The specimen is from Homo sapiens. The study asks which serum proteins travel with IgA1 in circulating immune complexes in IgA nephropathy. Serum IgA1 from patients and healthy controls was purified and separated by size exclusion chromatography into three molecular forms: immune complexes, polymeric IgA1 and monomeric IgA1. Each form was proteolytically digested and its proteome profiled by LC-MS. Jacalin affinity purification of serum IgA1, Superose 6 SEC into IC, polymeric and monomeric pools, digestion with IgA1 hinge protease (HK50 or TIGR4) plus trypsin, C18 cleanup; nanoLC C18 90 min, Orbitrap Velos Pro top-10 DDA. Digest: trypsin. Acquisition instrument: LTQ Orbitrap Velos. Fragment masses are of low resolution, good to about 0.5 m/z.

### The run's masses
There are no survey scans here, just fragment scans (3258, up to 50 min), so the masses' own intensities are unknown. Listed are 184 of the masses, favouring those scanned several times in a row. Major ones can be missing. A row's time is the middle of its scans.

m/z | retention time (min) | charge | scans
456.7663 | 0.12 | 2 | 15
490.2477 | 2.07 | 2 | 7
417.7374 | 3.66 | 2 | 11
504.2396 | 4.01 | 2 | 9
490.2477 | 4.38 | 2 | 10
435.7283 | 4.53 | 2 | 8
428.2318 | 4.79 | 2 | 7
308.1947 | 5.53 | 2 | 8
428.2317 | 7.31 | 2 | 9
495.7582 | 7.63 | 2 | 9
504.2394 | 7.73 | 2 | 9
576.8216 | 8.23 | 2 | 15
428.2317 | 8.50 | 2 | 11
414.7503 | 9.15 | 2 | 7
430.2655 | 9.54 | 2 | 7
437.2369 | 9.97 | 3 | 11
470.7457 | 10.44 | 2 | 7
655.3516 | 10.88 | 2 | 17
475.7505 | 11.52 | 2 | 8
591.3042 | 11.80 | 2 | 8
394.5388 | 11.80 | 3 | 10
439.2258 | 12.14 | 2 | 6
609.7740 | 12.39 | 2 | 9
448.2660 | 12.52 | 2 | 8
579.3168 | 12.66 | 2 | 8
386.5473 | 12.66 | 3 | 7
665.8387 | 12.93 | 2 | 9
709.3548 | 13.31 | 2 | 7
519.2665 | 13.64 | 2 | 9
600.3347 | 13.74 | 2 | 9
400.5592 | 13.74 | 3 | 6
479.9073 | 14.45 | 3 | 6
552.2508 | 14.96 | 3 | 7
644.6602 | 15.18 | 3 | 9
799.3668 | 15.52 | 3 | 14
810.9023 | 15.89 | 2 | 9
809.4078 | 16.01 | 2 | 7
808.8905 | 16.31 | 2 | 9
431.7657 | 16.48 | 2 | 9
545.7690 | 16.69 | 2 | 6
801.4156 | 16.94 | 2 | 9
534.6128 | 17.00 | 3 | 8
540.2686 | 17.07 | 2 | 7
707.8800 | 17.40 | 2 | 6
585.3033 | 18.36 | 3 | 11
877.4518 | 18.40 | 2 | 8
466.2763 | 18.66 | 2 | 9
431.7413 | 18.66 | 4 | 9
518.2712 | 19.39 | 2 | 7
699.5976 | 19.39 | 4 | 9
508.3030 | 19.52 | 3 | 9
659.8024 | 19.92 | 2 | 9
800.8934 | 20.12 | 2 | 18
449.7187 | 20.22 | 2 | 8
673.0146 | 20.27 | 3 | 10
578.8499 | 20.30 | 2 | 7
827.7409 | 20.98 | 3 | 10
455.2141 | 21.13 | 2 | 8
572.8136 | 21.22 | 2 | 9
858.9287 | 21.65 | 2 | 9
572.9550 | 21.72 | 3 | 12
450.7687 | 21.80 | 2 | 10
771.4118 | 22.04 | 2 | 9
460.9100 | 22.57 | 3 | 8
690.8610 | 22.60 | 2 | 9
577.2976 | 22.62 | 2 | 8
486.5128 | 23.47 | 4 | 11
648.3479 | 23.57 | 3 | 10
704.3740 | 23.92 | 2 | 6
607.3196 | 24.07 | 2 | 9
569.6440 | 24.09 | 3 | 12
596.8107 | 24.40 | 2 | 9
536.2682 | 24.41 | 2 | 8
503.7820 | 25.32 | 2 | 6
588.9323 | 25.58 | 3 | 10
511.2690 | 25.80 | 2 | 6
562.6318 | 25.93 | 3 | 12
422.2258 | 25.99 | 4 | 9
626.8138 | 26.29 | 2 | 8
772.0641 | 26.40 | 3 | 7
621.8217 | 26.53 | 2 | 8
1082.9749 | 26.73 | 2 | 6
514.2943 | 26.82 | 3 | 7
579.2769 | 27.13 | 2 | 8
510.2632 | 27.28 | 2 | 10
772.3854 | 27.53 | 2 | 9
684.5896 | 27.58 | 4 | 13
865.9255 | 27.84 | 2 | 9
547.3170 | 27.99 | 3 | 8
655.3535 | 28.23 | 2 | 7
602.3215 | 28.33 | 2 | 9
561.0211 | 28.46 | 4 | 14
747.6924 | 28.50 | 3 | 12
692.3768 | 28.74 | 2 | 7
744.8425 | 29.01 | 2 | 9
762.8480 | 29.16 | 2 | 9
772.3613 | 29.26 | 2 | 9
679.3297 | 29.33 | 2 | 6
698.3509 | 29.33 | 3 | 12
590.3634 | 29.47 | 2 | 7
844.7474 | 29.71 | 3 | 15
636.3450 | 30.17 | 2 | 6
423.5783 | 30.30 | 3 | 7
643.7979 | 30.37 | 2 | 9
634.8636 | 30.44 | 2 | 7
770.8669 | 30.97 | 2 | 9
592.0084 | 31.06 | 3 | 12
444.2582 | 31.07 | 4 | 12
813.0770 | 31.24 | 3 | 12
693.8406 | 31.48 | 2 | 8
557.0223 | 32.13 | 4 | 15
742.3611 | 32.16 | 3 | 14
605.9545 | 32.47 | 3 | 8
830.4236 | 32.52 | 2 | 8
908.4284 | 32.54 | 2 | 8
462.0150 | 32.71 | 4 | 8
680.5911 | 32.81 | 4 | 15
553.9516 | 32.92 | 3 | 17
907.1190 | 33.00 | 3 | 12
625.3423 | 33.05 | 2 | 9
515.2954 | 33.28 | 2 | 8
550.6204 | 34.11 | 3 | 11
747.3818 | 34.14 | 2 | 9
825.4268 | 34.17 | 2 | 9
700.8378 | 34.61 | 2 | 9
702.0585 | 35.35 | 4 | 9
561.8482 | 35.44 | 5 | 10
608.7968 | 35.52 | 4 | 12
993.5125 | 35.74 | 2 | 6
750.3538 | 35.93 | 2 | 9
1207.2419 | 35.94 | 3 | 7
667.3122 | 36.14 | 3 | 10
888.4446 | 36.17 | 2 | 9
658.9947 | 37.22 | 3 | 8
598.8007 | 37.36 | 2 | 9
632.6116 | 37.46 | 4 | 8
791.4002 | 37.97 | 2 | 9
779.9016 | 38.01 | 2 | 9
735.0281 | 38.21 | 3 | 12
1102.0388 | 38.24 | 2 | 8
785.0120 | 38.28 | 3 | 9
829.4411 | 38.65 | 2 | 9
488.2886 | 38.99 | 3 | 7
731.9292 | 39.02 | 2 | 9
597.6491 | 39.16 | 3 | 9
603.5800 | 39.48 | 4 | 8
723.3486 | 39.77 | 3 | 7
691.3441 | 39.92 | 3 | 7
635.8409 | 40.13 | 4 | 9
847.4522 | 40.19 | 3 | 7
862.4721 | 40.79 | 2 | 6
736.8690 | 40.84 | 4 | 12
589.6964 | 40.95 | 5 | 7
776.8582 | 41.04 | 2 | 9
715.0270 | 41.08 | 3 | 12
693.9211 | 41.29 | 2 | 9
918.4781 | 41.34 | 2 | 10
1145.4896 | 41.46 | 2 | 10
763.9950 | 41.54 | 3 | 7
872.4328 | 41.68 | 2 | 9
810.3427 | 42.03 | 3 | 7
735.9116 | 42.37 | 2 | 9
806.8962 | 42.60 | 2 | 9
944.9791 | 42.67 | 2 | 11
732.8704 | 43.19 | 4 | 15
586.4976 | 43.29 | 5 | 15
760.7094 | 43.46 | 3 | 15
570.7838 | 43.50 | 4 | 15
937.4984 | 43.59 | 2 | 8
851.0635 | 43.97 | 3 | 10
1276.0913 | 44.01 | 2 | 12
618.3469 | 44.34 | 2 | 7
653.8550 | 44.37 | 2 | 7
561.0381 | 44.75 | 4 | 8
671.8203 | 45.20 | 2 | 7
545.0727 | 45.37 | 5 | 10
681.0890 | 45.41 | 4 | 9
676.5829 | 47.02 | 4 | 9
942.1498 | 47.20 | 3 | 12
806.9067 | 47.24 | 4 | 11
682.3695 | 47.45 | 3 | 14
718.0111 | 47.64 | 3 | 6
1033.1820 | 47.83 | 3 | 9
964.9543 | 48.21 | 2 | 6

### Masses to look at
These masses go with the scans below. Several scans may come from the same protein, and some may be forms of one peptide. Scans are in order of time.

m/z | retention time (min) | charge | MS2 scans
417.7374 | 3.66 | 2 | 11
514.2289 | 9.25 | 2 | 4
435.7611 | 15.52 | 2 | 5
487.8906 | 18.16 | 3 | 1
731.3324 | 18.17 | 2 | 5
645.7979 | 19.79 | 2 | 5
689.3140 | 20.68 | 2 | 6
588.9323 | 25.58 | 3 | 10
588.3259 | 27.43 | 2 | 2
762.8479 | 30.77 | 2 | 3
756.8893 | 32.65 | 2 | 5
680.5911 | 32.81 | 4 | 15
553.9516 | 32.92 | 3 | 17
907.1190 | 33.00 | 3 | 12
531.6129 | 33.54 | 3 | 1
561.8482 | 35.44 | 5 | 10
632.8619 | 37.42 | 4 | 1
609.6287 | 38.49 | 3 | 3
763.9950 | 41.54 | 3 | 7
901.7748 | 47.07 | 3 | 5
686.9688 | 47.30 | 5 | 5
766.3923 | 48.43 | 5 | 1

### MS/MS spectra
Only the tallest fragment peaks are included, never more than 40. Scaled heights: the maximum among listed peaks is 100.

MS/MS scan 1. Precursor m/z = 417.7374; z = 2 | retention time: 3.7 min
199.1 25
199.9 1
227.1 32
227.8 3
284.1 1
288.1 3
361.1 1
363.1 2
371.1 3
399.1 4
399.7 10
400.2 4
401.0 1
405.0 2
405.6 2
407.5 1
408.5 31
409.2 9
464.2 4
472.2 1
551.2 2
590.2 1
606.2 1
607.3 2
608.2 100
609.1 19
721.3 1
Fragment annotation: y6 (608.2), b2 (227.1), prec-H2O++ (408.5), a2 (199.1), y6 iso1 (609.1), y4 (464.2), b4 (371.1), y3 (363.1), b5 (472.2)
Peptide call: LIGSTTSR
Confidence: near certain
Protein: C4b-binding protein alpha chain (C4BPA, P04003)

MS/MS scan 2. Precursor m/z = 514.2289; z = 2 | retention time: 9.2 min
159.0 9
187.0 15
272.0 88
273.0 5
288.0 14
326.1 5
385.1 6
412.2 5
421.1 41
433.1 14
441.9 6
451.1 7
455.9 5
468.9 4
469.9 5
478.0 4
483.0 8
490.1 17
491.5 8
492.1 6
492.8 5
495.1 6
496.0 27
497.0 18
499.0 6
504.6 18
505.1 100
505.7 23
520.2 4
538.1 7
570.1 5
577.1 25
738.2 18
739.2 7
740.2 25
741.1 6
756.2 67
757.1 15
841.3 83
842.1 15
Fragment annotation: prec-H2O++ (505.1), y2 (272.0), y7 (841.3), b7 (756.2), y7++ (421.1), y5 (577.1), y6 (740.2), b7-H2O (738.2), y4 (490.1), y7 iso1 (842.1), b7 iso1 (757.1), b2 (187.0), b4-H2O (433.1), b3 (288.0), a2 (159.0), b5 (538.1), b4 (451.1), y6 iso1 (741.1), b5-H2O (520.2)
Peptide call: SVTYSCDPR
Confidence: near certain
Protein: C4b-binding protein alpha chain (C4BPA, P04003)

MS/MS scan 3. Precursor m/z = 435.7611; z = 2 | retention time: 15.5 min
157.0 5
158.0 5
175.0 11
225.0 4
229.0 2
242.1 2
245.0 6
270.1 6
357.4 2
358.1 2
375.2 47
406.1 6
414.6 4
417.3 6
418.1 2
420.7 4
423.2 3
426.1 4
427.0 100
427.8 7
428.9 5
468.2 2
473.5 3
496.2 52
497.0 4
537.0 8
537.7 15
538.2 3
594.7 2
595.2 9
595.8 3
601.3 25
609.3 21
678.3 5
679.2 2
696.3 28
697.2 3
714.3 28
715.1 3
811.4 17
Fragment annotation: prec-H2O++ (427.0), b4 (496.2), y3 (375.2), y6 (714.3), b6 (696.3), y5 (601.3), b5 (609.3), y1 (175.0), b2 (270.1), y2-NH3 (245.0), b6-H2O (678.3), y1-H2O (157.0), b6 iso1 (697.2), y6 iso1 (715.1), a4 (468.2), a2 (242.1)
Peptide call: RLPEISR
Confidence: near certain
Protein: Vitamin K-dependent protein S (PROS1, P07225)

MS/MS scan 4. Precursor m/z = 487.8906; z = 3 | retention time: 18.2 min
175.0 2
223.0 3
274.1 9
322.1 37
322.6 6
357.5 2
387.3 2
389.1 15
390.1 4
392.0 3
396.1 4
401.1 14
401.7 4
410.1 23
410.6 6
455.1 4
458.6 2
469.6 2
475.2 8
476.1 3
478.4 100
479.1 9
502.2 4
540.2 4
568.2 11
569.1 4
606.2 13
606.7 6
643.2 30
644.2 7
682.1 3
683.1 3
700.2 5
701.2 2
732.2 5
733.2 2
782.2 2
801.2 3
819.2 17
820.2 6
Fragment annotation: y6++ (322.1), y6 (643.2), b7++ (410.1), b7 (819.2), y8++ or b7-H2O++ (401.1), y11++ (606.2), y5++ (274.1), y6 iso1 (644.2), b7 iso1 (820.2), a2 (223.0), b8++ (458.6)
Peptide call: SYSHWSAPAPQCK
Confidence: near certain
Protein: C4b-binding protein alpha chain (C4BPA, P04003)

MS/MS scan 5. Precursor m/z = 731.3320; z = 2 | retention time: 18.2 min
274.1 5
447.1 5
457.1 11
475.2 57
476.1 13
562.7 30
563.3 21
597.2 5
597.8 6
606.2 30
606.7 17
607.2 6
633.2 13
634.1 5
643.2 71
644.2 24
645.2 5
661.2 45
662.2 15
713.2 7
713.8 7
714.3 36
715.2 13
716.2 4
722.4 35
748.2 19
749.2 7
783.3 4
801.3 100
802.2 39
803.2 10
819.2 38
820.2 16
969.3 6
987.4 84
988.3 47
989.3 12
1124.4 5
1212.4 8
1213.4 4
Same neutral mass as scan 4, at another charge and at about the same time. The peaks in common include scan 4's b7, y6 and y11++.
Fragment annotation: y8 (801.3), y9 (987.4), y6 (643.2), y4 or b4 (475.2), y9 iso1 (988.3), b5 (661.2), y8 iso1 (802.2), b7 (819.2), y7 (714.3), prec-H2O++ (722.4), y11++ (606.2), y10++ (562.7), y6 iso1 (644.2), b6 (748.2), b7 iso1 (820.2), b5 iso1 (662.2), a5 (633.2), y7 iso1 (715.2), b4-H2O or y4-H2O (457.1), b11 (1212.4), b6 iso1 (749.2), a4 (447.1), y11-H2O++ (597.2), y10 (1124.4), y8-H2O (783.3), b11 iso1 (1213.4)
Peptide call: SYSHWSAPAPQCK
Confidence: near certain
Protein: C4b-binding protein alpha chain (C4BPA, P04003)

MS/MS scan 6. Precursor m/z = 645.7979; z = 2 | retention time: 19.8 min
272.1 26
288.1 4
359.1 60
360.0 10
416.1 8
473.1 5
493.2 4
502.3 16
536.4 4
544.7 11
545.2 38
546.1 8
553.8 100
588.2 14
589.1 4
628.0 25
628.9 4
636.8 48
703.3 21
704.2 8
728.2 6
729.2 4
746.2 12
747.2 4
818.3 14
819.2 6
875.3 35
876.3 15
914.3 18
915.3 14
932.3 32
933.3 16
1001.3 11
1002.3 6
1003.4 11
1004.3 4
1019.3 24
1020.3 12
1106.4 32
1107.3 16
Fragment annotation: y10++ (553.8), y3 (359.1), prec-H2O++ (636.8), y4 (545.2), y8 (875.3), y10 (1106.4), b9 (932.3), y2 (272.1), b10 (1019.3), y6 (703.3), b9-H2O (914.3), y10 iso1 (1107.3), y9++ (502.3), b9 iso1 (933.3), y8 iso1 (876.3), y7 (818.3), b6 (588.2), b8 (746.2), b10 iso1 (1020.3), b10-H2O (1001.3), y9 (1003.4), y10-H2O++ (544.7), y3 iso1 (360.0), y4 iso1 (546.1), y6 iso1 (704.2), b4 (416.1), b8-H2O (728.2), y7 iso1 (819.2), b5 (473.1), y9 iso1 (1004.3), b3 (288.1), b8 iso1 (747.2), y9-H2O++ (493.2), b6 iso1 (589.1)
Peptide call: AICQGDGTWSPR
Confidence: near certain
Protein: C4b-binding protein alpha chain (C4BPA, P04003)

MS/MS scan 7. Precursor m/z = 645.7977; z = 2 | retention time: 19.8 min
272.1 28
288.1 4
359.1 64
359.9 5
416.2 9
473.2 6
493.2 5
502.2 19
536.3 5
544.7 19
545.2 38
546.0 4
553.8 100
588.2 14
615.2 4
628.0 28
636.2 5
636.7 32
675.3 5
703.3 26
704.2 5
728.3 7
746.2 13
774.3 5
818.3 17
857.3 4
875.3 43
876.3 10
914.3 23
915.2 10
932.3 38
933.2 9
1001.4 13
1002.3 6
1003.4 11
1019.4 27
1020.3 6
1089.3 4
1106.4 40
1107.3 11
The same precursor as scan 6 and at about the same time. Recurring here: that scan's y4, y6, y7, y8, y9, y9++, y10 and y10++.
Fragment annotation: y10++ (553.8), y3 (359.1), y8 (875.3), y10 (1106.4), y4 (545.2), b9 (932.3), prec-H2O++ (636.7), y2 (272.1), b10 (1019.4), y6 (703.3), b9-H2O (914.3), y9++ (502.2), y10-H2O++ (544.7), y7 (818.3), b6 (588.2), b10-H2O (1001.4), b8 (746.2), y9 (1003.4), y10 iso1 (1107.3), b9-H2O iso1 (915.2), y8 iso1 (876.3), b9 iso1 (933.2), b4 (416.2), b8-H2O (728.3), b10 iso1 (1020.3), b5 (473.2), y3 iso1 (359.9), y9-H2O++ (493.2), y6 iso1 (704.2), y10-NH3 (1089.3), y4 iso1 (546.0), b3 (288.1), y8-H2O (857.3)
Peptide call: AICQGDGTWSPR
Confidence: near certain
Protein: C4b-binding protein alpha chain (C4BPA, P04003)

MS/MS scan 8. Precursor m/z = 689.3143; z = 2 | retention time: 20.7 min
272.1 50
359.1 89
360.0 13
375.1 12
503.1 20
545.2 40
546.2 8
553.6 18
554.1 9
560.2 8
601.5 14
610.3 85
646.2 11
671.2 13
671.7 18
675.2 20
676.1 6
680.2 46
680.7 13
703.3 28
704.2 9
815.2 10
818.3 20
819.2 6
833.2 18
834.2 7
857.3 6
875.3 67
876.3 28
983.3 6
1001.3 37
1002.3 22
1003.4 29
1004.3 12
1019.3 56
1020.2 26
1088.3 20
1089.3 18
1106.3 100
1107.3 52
Compared with scan 6, this peptide measures about 87.03 Da heavier. The peaks in common include that scan's y3, y4, y6, y7, y8, y9, y10 and y10++. Moved by the same mass: that scan's b3 to 375.1 (b4 here), b4 to 503.1 (b5 here), b5 to 560.2 (b6 here), b6 to 675.2 (b7 here), b8 to 833.2 (b9 here).
Fragment annotation: y10 (1106.3), y3 (359.1), y11++ (610.3), y8 (875.3), b10 (1019.3), y10 iso1 (1107.3), y2 or b3 (272.1), prec-H2O++ (680.2), y4 (545.2), b10-H2O (1001.3), y9 (1003.4), y6 (703.3), y8 iso1 (876.3), b10 iso1 (1020.2), b7 (675.2), b5 (503.1), b11-H2O or y10-H2O (1088.3), y7 (818.3), y10++ (553.6), b9 (833.2), y3 iso1 (360.0), b4 (375.1), y9 iso1 (1004.3), y5 (646.2), b9-H2O (815.2), y6 iso1 (704.2), y4 iso1 (546.2), b6 (560.2), b9 iso1 (834.2), y7 iso1 (819.2), y8-H2O (857.3), b7 iso1 (676.1)
Peptide call: SAICQGDGTWSPR
Confidence: near certain
Protein: C4b-binding protein alpha chain (C4BPA, P04003)

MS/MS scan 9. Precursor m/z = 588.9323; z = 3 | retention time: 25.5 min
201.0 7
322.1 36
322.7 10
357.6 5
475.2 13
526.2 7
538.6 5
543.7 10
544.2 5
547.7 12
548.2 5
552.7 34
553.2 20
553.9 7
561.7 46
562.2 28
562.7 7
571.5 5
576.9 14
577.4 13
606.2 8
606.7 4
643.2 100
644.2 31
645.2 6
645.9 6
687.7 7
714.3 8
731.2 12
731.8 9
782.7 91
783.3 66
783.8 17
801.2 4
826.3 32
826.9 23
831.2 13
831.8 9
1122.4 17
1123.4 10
Compared with scan 4, the neutral mass is about 303.13 Da heavier. Recurring here: scan 4's y6, y6++ and y11++. Moved by the same mass, divided by the ion's charge: that scan's b7 to 1122.4 (b10 here), b7++ to 561.7 (b10++ here).
Fragment annotation: y6 (643.2), y14++ (782.7), b10++ (561.7), y6++ (322.1), b10-H2O++ (552.7), y15++ (826.3), y6 iso1 (644.2), b10 (1122.4), y4 (475.2), y13++ (731.2), b10 iso1 (1123.4), y11++ (606.2), y7 (714.3), b2 (201.0), y12++ (687.7), b12++ (645.9), y7++ (357.6), y8 (801.2)
Peptide call: LSCSYSHWSAPAPQCK
Confidence: near certain
Protein: C4b-binding protein alpha chain (C4BPA, P04003)

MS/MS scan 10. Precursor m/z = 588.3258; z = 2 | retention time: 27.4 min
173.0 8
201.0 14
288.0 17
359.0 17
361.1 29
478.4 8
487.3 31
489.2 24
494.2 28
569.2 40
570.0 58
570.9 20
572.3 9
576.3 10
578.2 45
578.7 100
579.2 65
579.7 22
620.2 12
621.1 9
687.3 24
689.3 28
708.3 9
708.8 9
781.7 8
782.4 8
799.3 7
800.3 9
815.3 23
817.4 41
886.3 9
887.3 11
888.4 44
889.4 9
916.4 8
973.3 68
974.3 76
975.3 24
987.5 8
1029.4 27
Fragment annotation: prec-H2O++ (579.2), y8 (888.4), y7 (817.4), b6-NH3 (569.2), b5 (487.3), y3 (361.1), y9++ (494.2), y6 (689.3), b10 (1029.4), b7 (687.3), y4 (489.2), b8 (815.3), b4 (359.0), b3 (288.0), y8 iso1 (889.4), y5-H2O (572.3), y9 (987.5), b9 (916.4), y7-H2O (799.3)
Peptide call: GMVAQVTQTLK
Confidence: near certain
Protein: Apolipoprotein B-100 (APOB, P04114)

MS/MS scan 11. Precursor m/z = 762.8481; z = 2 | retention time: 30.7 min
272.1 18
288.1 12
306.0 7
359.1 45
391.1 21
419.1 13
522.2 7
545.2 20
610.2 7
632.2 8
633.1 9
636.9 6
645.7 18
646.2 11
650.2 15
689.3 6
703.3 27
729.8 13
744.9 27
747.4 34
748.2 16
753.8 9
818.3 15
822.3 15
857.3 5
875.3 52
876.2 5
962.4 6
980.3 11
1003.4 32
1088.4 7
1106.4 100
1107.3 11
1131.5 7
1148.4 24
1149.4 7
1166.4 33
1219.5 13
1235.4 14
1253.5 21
Compared with scan 8, the neutral mass is about 147.07 Da heavier. Recurring here: that scan's y4, y5, y6, y7, y8, y9, y10 and y11++. Moved by the same mass: scan 8's b4 to 522.2 (b5 here), b5 to 650.2 (b6 here), b7 to 822.3 (b8 here), b9 to 980.3 (b10 here), b10 to 1166.4 (b11 here).
Fragment annotation: y10 (1106.4), y8 (875.3), y3 (359.1), b11 (1166.4), y9 (1003.4), y6 (703.3), b11-H2O (1148.4), b12 (1253.5), a4 (391.1), y4 (545.2), y2 (272.1), y12++ (645.7), b6 (650.2), b8 (822.3), y7 (818.3), b12-H2O (1235.4), y11 (1219.5), b4 (419.1), b3-H2O (288.1), y10 iso1 (1107.3), y5 (646.2), b10 (980.3), prec-H2O++ (753.8), b6-NH3 (633.1), b6-H2O (632.2), b3 (306.0), y10-H2O (1088.4), y11++ (610.2), b5 (522.2), b10-H2O (962.4), y12-H2O++ (636.9), y8 iso1 (876.2), y8-H2O (857.3)
Peptide call: FSAICQGDGTWSPR
Confidence: near certain
Protein: C4b-binding protein alpha chain (C4BPA, P04003)

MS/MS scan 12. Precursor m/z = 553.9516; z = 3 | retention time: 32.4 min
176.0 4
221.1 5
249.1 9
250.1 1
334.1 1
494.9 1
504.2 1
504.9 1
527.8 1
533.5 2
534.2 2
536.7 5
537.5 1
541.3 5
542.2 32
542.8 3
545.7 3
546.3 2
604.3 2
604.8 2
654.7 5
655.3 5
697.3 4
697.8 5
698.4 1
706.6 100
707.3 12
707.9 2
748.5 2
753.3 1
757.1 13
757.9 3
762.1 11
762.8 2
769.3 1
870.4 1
Fragment annotation: y13++ (706.6), y14++ (757.1), b2 (249.1), a2 (221.1), y12++ (655.3), y5 (541.3), y13-H2O++ (697.3), y10-H2O++ (545.7)
Peptide call: FTCTVTHTDLPSPLK
Confidence: near certain
Protein: Immunoglobulin heavy constant mu (IGHM, P01871) (or a close relative)

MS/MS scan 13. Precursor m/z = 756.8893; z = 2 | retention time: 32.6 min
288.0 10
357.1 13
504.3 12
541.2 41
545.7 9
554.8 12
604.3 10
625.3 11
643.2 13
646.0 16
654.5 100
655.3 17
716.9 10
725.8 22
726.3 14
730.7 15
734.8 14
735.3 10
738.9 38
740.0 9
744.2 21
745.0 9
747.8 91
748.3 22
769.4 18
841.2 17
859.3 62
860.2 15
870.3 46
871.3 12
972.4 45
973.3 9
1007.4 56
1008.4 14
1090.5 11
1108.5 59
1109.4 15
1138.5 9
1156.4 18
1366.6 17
Fragment annotation: y6 (654.5), prec-H2O++ (747.8), b8 (859.3), y10 (1108.5), y9 (1007.4), y8 (870.3), b9 (972.4), y5 (541.2), b7 (744.2), y7 (769.4), b11 (1156.4), b13 (1366.6), b8-H2O (841.2), y6 iso1 (655.3), y12-H2O++ (646.0), b8 iso1 (860.2), y10 iso1 (1109.4), y9 iso1 (1008.4), y3 (357.1), b6 (643.2), y8 iso1 (871.3), y9++ (504.3), y10++ (554.8), y10-H2O (1090.5), b6-H2O (625.3), y11++ (604.3), b3-H2O (288.0), b9 iso1 (973.3), b11-H2O (1138.5), y10-H2O++ (545.7), b7 iso1 (745.0)
Peptide call: TCTVTHTDLPSPLK
Confidence: near certain
Protein: Immunoglobulin heavy constant mu (IGHM, P01871) (or a close relative)

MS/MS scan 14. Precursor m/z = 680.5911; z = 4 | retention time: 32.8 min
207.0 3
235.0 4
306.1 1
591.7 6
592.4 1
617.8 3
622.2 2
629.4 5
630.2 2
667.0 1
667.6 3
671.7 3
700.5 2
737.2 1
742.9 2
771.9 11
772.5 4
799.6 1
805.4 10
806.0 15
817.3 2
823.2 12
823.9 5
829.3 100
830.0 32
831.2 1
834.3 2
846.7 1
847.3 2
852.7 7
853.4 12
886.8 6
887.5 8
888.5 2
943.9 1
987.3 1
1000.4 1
Fragment annotation: y7 (829.3), y23-H2O+++ (823.2), y21+++ (771.9), y22+++ (805.4), y16+++ (591.7), y17+++ (629.4), b2 (235.0), a2 (207.0), y20+++ (742.9), b8-NH3 (817.3)
Peptide call: YAATSQVLLPSKDVMQGTDEHVVCK
Confidence: near certain
Protein: Immunoglobulin heavy constant mu (IGHM, P01871)

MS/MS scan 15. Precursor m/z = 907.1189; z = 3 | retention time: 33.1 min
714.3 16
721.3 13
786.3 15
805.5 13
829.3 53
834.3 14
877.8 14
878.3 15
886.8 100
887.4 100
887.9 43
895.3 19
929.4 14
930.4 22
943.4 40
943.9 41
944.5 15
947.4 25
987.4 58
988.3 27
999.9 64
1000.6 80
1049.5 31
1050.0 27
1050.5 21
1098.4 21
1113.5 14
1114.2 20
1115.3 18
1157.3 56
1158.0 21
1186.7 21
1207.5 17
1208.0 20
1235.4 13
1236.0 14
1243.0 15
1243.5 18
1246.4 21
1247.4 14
Fragment annotation: y16++ (887.4), y18++ (999.9), y9 (987.4), y21++ (1157.3), y7 (829.3), y17++ (943.9), y19++ (1049.5), y9 iso1 (988.3), b9 (947.4), y8 (930.4), y11 (1246.4), y10-NH3 (1098.4), y22++ (1208.0), b17++ (895.3), y23++ (1243.5), y6 (714.3), b9-H2O (929.4), y11 iso1 (1247.4), b23++ (1236.0), y20++ or b11-H2O (1113.5), b8 (834.3), b7 (721.3)
Peptide call: YAATSQVLLPSKDVMQGTDEHVVCK
Confidence: near certain
Protein: Immunoglobulin heavy constant mu (IGHM, P01871)

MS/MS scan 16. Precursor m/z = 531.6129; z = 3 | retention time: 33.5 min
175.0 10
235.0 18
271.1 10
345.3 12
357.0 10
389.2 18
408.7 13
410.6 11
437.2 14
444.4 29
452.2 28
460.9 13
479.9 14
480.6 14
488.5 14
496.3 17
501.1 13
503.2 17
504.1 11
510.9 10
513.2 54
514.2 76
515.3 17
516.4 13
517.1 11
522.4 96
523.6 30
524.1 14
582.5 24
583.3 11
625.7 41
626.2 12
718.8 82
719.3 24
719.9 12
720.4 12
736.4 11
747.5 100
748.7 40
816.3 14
Fragment annotation: y13++ (747.5), y12++ (718.8), y9++ (514.2), y11++ (625.7), y10++ (582.5), y6 (719.3), b7++ (389.2), y7 (816.3), y7++ (408.7)
Peptide call: VGWSHPLPQCEIVK
Confidence: near certain
Protein: C4b-binding protein alpha chain (C4BPA, P04003)

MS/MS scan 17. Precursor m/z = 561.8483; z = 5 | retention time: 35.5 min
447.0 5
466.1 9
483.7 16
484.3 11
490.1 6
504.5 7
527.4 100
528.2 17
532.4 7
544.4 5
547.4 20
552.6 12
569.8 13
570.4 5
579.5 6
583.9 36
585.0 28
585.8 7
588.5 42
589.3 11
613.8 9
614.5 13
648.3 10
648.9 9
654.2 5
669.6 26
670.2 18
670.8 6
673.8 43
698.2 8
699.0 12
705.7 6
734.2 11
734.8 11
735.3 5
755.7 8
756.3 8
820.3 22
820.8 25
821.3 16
Fragment annotation: y9++ (527.4), b10++ (588.5), y10++ (583.9), b14++ (820.3), y13++ (734.8), b13++ (755.7), b12++ (698.2), y12++ (705.7)
Peptide call: SRPANHCVYFYGDEISFSCHETSR
Confidence: very likely
Protein: C4b-binding protein alpha chain (C4BPA, P04003)

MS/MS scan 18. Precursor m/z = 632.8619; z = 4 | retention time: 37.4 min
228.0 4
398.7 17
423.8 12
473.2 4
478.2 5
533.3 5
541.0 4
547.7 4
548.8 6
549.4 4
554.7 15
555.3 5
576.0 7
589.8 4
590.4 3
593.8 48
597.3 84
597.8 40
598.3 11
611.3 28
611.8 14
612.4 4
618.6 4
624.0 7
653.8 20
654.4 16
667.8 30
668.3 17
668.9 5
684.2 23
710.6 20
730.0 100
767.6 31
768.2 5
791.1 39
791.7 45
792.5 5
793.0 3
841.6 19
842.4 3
Fragment annotation: y15++ (767.6), y12++ (611.3), y14++ (710.6), y6-NH3 (668.3), b12++ or y19+++ (654.4), y11++ (554.7)
Peptide call: LQKTPILNSNPTIGGLPVSHSKAR
Confidence: very likely
Other candidates: GVALHRPDVYLLPPAREQLNLR selected as M+1, long shot
The fragments do not clearly separate these candidates.
Protein: Casein kinase II subunit alpha'-interacting protein (CSNK2A2IP, A0A1B0GTH6)

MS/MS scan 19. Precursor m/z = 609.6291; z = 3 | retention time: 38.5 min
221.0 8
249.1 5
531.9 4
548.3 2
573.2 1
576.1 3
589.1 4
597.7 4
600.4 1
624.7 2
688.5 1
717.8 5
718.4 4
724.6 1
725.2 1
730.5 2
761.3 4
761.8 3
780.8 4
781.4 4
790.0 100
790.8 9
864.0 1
Fragment annotation: y15++ (790.0), a2 (221.0), b2 (249.1), y13++ (717.8), y15-H2O++ (780.8), y9++ (531.9), y14++ (761.3), b12++ (597.7), y16+++ (576.1)
Peptide call: TFGSGEADCGLRPLFEK
Confidence: very likely
Protein: Prothrombin (F2, P00734)

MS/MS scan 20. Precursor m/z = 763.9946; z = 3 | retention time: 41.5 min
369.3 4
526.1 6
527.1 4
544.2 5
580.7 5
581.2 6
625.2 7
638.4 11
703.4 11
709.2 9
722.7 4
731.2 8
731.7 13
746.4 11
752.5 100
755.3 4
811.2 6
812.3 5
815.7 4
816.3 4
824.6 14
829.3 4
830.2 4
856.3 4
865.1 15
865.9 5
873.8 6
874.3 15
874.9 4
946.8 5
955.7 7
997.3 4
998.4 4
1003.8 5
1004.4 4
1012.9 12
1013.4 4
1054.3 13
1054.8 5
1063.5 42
Fragment annotation: b16-H2O++ (865.1), b16++ (874.3), b15++ (824.6), b14++ (731.7), b19-H2O++ or b19-NH3++ (1054.3), b18++ (1012.9), b12++ (638.4), b17++ (955.7), y4-H2O (526.1), y4 (544.2), b11++ (580.7), y6 (829.3), b8 (856.3), y8-NH3 (998.4), b7 (755.3)
Peptide call: SHSTQTLTCNSDGEWVYNTF
Confidence: very likely
Protein: C4b-binding protein alpha chain (C4BPA, P04003)

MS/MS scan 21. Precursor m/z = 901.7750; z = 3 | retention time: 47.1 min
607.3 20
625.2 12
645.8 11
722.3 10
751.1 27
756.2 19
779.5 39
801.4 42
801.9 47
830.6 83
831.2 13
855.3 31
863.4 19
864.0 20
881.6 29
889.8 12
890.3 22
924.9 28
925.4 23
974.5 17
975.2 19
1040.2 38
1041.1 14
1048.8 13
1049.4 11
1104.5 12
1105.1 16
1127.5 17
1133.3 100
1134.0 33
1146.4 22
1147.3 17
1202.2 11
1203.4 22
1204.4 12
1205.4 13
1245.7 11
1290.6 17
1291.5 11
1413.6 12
Fragment annotation: y20++ (1133.3), y22+++ (830.6), y21+++ (801.4), y13++ (779.5), y18++ (1040.2), b8 (855.3), y15++ (881.6), y16++ (924.9), y12++ (751.1), b11 (1146.4), b12 (1203.4), y5 (607.3), y23+++ (863.4), b7 (756.2), y17++ (974.5), y10 (1290.6), y9 (1127.5), b11 iso1 (1147.3), b22++ (1205.4), b19++ (1048.8), b14 (1413.6), b6 (625.2), b12 iso1 (1204.4), y19++ (1104.5), y10++ (645.8), y10 iso1 (1291.5), y6 (722.3)
Peptide call: DVSHGEMVSGFGPIYNYKDTIVFK
Confidence: near certain
Protein: C4b-binding protein alpha chain (C4BPA, P04003)

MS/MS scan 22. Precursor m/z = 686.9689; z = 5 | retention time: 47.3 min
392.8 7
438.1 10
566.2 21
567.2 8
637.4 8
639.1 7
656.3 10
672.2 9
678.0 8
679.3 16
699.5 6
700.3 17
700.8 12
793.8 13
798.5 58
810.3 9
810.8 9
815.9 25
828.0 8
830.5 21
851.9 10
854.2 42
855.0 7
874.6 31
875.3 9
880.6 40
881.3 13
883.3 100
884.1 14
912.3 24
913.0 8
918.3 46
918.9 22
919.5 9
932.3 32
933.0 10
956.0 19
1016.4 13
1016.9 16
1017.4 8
Fragment annotation: y24+++ (883.3), b14++ (798.5), y23+++ (854.2), b24+++ (880.6), y25+++ (932.3), y22+++ (815.9), y17++ (918.9), y5 or b5 (566.2), y26+++ or b26+++ (956.0), b12++ (700.3), y19++ (1016.9), y6 (679.3), y4 (438.1), y15++ (810.3), b6 (637.4), b22+++ (828.0), b7++ (392.8)
Peptide call: LKKPVAFSDYIHPVCLPDRETAASLLQAGYK
Confidence: near certain
Protein: Prothrombin (F2, P00734)

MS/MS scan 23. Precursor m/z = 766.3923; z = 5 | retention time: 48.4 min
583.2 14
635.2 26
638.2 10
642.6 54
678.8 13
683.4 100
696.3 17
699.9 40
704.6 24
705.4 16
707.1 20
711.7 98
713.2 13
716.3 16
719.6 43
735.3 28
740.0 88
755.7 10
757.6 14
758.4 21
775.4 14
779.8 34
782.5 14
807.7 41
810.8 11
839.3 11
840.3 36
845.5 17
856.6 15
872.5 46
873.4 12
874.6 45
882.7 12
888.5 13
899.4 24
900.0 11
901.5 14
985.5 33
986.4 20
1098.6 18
Fragment annotation: y18+++ (642.6), y9 (872.5), y13++ (699.9), y10 (985.5), b17+++ (635.2), b12++ (704.6), y17++ (899.4), y8 (758.4), y10 iso1 (986.4), y11 (1098.6), b23+++ (856.6), b16++ (901.5), b10++ (583.2), b6 (713.2), y9 iso1 (873.4)
Peptide call: SFVHLEPMSHELPCGHTQTVQAHYILNGGTLLGLK
Confidence: near certain
Protein: Alpha-2-macroglobulin (A2M, P01023)

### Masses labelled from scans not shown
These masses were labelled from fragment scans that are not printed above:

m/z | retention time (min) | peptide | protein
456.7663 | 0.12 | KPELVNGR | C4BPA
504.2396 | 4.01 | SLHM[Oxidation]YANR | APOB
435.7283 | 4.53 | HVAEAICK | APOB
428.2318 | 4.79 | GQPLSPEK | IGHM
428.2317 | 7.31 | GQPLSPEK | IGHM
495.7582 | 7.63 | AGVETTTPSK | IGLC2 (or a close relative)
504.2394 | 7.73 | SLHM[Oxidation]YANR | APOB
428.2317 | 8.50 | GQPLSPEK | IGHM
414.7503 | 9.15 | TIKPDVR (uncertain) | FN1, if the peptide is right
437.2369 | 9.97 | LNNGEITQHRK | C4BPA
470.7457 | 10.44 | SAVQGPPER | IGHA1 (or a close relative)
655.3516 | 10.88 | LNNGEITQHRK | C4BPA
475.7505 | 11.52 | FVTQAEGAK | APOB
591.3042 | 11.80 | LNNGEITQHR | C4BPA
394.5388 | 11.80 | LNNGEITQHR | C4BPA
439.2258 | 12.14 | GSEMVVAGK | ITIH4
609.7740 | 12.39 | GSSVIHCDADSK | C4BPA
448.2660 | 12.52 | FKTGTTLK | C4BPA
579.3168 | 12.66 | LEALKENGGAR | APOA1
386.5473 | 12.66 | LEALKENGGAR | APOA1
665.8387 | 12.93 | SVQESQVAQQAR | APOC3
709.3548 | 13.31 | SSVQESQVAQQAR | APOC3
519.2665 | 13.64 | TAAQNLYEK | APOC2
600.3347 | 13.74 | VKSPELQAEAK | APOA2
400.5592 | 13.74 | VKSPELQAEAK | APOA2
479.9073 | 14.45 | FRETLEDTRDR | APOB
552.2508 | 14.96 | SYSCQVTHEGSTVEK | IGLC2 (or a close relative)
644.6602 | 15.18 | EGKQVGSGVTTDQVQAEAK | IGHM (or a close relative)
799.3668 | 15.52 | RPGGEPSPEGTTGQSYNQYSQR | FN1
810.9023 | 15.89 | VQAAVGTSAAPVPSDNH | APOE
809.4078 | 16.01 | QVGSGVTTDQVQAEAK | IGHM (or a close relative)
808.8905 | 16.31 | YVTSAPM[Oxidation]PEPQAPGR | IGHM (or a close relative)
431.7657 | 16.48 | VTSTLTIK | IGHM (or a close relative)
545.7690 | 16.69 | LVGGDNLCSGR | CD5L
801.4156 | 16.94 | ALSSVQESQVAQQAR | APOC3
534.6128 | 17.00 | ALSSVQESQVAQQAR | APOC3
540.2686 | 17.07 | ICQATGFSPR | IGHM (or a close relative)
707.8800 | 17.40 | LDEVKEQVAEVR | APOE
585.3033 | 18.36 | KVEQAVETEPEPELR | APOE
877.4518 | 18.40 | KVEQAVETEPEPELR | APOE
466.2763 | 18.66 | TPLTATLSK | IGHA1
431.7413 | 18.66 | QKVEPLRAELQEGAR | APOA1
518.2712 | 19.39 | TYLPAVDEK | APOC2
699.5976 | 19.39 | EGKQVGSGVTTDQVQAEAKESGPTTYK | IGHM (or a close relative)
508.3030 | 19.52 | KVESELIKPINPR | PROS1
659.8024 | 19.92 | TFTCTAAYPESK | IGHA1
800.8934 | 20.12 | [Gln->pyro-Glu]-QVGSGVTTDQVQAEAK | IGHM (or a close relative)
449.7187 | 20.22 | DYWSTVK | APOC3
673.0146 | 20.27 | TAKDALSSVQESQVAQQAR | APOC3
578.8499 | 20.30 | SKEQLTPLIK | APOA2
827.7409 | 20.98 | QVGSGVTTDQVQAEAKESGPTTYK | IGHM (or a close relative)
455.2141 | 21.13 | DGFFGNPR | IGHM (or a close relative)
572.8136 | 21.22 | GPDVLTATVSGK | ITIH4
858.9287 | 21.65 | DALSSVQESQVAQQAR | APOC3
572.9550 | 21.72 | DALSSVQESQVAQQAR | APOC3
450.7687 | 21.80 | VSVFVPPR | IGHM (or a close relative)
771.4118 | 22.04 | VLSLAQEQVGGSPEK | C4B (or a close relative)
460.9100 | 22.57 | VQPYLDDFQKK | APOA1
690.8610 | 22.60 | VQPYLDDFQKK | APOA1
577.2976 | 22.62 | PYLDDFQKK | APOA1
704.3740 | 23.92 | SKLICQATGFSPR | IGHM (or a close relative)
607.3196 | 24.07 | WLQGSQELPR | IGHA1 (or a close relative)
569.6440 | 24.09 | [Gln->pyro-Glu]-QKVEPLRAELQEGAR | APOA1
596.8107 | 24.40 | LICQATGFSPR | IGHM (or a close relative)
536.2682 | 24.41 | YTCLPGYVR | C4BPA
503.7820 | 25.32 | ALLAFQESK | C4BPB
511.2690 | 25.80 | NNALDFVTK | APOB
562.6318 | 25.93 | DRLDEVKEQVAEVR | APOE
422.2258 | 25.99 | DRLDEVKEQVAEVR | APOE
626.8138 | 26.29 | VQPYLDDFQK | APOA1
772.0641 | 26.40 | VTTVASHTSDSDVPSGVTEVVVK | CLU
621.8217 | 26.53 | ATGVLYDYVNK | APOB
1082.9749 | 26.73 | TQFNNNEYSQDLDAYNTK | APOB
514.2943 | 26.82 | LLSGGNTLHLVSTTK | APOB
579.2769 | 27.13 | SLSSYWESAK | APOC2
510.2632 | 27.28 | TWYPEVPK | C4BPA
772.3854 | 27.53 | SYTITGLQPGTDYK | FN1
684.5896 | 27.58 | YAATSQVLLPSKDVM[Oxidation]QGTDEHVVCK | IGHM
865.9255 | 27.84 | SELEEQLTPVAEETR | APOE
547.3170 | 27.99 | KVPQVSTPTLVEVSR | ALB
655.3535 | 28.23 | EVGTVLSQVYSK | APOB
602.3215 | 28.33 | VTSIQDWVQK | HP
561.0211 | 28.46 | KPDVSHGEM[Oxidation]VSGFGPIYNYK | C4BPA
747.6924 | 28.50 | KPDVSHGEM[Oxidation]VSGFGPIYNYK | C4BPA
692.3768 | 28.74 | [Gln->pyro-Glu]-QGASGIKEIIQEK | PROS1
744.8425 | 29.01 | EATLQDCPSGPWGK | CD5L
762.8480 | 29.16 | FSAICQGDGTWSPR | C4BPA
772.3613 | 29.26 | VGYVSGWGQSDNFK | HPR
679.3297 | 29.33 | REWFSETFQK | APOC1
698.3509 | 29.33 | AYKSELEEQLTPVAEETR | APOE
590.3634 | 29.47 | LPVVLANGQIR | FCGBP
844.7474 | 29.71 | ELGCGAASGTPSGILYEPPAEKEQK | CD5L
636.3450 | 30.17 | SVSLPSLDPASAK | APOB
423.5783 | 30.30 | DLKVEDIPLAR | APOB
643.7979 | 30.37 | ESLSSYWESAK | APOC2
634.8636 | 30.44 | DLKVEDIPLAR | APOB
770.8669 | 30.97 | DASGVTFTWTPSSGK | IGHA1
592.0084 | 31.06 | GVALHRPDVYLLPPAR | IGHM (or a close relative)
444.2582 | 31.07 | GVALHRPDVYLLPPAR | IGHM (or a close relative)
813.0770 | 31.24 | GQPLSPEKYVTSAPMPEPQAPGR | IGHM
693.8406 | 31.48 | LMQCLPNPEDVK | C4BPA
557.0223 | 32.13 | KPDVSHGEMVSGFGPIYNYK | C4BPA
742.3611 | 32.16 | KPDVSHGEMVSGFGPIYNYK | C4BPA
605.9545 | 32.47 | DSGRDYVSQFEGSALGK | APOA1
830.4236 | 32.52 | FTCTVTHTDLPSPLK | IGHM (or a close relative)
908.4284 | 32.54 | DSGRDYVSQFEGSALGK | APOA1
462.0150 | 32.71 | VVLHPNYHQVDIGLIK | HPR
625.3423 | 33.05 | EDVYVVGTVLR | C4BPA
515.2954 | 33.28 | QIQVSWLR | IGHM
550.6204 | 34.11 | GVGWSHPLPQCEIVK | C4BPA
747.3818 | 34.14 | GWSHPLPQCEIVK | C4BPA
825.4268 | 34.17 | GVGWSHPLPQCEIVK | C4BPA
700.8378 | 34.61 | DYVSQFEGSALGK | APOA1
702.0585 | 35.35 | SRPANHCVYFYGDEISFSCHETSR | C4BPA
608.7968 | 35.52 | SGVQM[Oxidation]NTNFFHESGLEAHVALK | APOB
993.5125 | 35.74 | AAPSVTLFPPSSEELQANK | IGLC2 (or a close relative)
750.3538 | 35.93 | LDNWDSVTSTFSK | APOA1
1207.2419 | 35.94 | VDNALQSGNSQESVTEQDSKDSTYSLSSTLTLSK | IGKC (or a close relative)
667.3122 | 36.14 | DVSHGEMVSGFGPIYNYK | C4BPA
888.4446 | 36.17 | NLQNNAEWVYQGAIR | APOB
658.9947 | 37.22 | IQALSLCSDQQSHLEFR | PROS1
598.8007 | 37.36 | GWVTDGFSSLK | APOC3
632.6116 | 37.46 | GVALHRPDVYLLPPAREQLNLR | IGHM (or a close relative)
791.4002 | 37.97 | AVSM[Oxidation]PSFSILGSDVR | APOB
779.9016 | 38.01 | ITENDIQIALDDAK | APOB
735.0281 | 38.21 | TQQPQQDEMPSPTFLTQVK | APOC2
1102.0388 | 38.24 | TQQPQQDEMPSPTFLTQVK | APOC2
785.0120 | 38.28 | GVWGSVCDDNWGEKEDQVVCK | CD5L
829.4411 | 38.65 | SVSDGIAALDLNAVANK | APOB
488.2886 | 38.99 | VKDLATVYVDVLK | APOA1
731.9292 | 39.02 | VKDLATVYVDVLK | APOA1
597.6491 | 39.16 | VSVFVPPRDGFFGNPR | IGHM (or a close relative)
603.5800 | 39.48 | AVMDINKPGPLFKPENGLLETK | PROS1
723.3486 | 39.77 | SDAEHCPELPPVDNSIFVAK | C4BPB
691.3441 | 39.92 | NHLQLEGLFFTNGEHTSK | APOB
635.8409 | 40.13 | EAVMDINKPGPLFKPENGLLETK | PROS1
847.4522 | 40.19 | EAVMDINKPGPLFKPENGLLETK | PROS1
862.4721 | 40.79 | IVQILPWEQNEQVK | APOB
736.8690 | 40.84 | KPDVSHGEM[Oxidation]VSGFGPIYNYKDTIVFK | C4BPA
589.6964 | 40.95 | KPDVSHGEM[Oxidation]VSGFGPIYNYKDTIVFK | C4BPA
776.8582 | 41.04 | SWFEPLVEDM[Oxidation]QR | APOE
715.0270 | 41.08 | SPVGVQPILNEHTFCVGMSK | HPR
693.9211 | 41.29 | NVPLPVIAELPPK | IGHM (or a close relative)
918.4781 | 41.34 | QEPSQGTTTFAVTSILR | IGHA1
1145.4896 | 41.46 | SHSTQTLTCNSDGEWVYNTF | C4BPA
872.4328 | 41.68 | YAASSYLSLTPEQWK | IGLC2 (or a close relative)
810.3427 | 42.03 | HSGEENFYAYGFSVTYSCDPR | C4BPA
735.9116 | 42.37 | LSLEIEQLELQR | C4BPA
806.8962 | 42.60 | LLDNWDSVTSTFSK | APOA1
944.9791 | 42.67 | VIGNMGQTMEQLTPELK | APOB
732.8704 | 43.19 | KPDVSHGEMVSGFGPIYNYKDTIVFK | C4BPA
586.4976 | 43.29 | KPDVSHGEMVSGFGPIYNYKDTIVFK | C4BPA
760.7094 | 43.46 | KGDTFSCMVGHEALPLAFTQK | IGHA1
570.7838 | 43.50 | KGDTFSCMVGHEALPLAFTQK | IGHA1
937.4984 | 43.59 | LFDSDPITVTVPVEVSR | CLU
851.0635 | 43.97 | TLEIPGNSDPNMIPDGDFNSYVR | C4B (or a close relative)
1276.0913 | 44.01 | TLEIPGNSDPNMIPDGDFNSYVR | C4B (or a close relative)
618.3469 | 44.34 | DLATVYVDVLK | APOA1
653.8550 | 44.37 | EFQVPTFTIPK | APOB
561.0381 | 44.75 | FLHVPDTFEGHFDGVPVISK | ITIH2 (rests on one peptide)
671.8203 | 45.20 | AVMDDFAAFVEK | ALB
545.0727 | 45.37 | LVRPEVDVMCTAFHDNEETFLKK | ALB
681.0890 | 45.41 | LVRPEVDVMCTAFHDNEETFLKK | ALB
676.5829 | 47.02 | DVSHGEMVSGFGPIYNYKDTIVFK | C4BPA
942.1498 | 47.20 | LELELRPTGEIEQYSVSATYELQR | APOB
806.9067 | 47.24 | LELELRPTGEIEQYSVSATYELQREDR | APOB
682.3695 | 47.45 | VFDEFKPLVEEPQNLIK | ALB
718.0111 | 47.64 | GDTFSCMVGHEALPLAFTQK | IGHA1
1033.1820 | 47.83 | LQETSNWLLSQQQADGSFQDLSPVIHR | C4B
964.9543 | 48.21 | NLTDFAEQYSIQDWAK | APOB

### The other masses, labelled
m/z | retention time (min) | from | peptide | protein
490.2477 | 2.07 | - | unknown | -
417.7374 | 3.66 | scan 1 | LIGSTTSR | C4BPA
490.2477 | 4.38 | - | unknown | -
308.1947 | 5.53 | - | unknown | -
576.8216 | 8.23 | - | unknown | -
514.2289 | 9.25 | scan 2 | SVTYSCDPR | C4BPA
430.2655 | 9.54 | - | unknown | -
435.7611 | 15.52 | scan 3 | RLPEISR | PROS1
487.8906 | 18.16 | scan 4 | SYSHWSAPAPQCK | C4BPA
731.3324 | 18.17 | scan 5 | SYSHWSAPAPQCK | C4BPA
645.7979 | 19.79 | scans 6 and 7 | AICQGDGTWSPR | C4BPA
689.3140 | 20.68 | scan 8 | SAICQGDGTWSPR | C4BPA
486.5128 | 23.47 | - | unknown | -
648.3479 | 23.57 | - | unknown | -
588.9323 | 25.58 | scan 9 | LSCSYSHWSAPAPQCK | C4BPA
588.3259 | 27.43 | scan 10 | GMVAQVTQTLK | APOB
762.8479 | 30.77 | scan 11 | FSAICQGDGTWSPR | C4BPA
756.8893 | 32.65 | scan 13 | TCTVTHTDLPSPLK | IGHM (or a close relative)
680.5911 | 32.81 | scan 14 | YAATSQVLLPSKDVMQGTDEHVVCK | IGHM
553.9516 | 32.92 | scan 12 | FTCTVTHTDLPSPLK | IGHM (or a close relative)
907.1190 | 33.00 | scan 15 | YAATSQVLLPSKDVMQGTDEHVVCK | IGHM
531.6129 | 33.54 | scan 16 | VGWSHPLPQCEIVK | C4BPA
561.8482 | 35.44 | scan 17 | SRPANHCVYFYGDEISFSCHETSR | C4BPA
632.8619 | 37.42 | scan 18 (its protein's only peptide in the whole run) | LQKTPILNSNPTIGGLPVSHSKAR | CSNK2A2IP (rests on one peptide)
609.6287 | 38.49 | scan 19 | TFGSGEADCGLRPLFEK | F2
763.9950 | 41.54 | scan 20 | SHSTQTLTCNSDGEWVYNTF | C4BPA
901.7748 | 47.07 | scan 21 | DVSHGEMVSGFGPIYNYKDTIVFK | C4BPA
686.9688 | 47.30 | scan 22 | LKKPVAFSDYIHPVCLPDRETAASLLQAGYK | F2
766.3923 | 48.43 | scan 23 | SFVHLEPMSHELPCGHTQTVQAHYILNGGTLLGLK | A2M

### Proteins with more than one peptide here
- Scans 1, 2, 4, 5, 6, 7, 8, 9, 11, 16, 17, 20 and 21: 11 peptides of C4b-binding protein alpha chain (C4BPA, P04003). These scans cover residues 88-107, 146-153, 161-174, 198-206, 243-266, 381-418 and 466-481 of its 597 residues.
- Scans 12, 13, 14 and 15: 3 peptides of Immunoglobulin heavy constant mu (IGHM, P01871). These scans cover residues 65-89 and 301-315 of its 474 residues. 2 of the peptides could also come from a close relative.
- Scans 19 and 22: 2 peptides of Prothrombin (F2, P00734). These scans cover residues 328-344 and 468-498 of its 622 residues.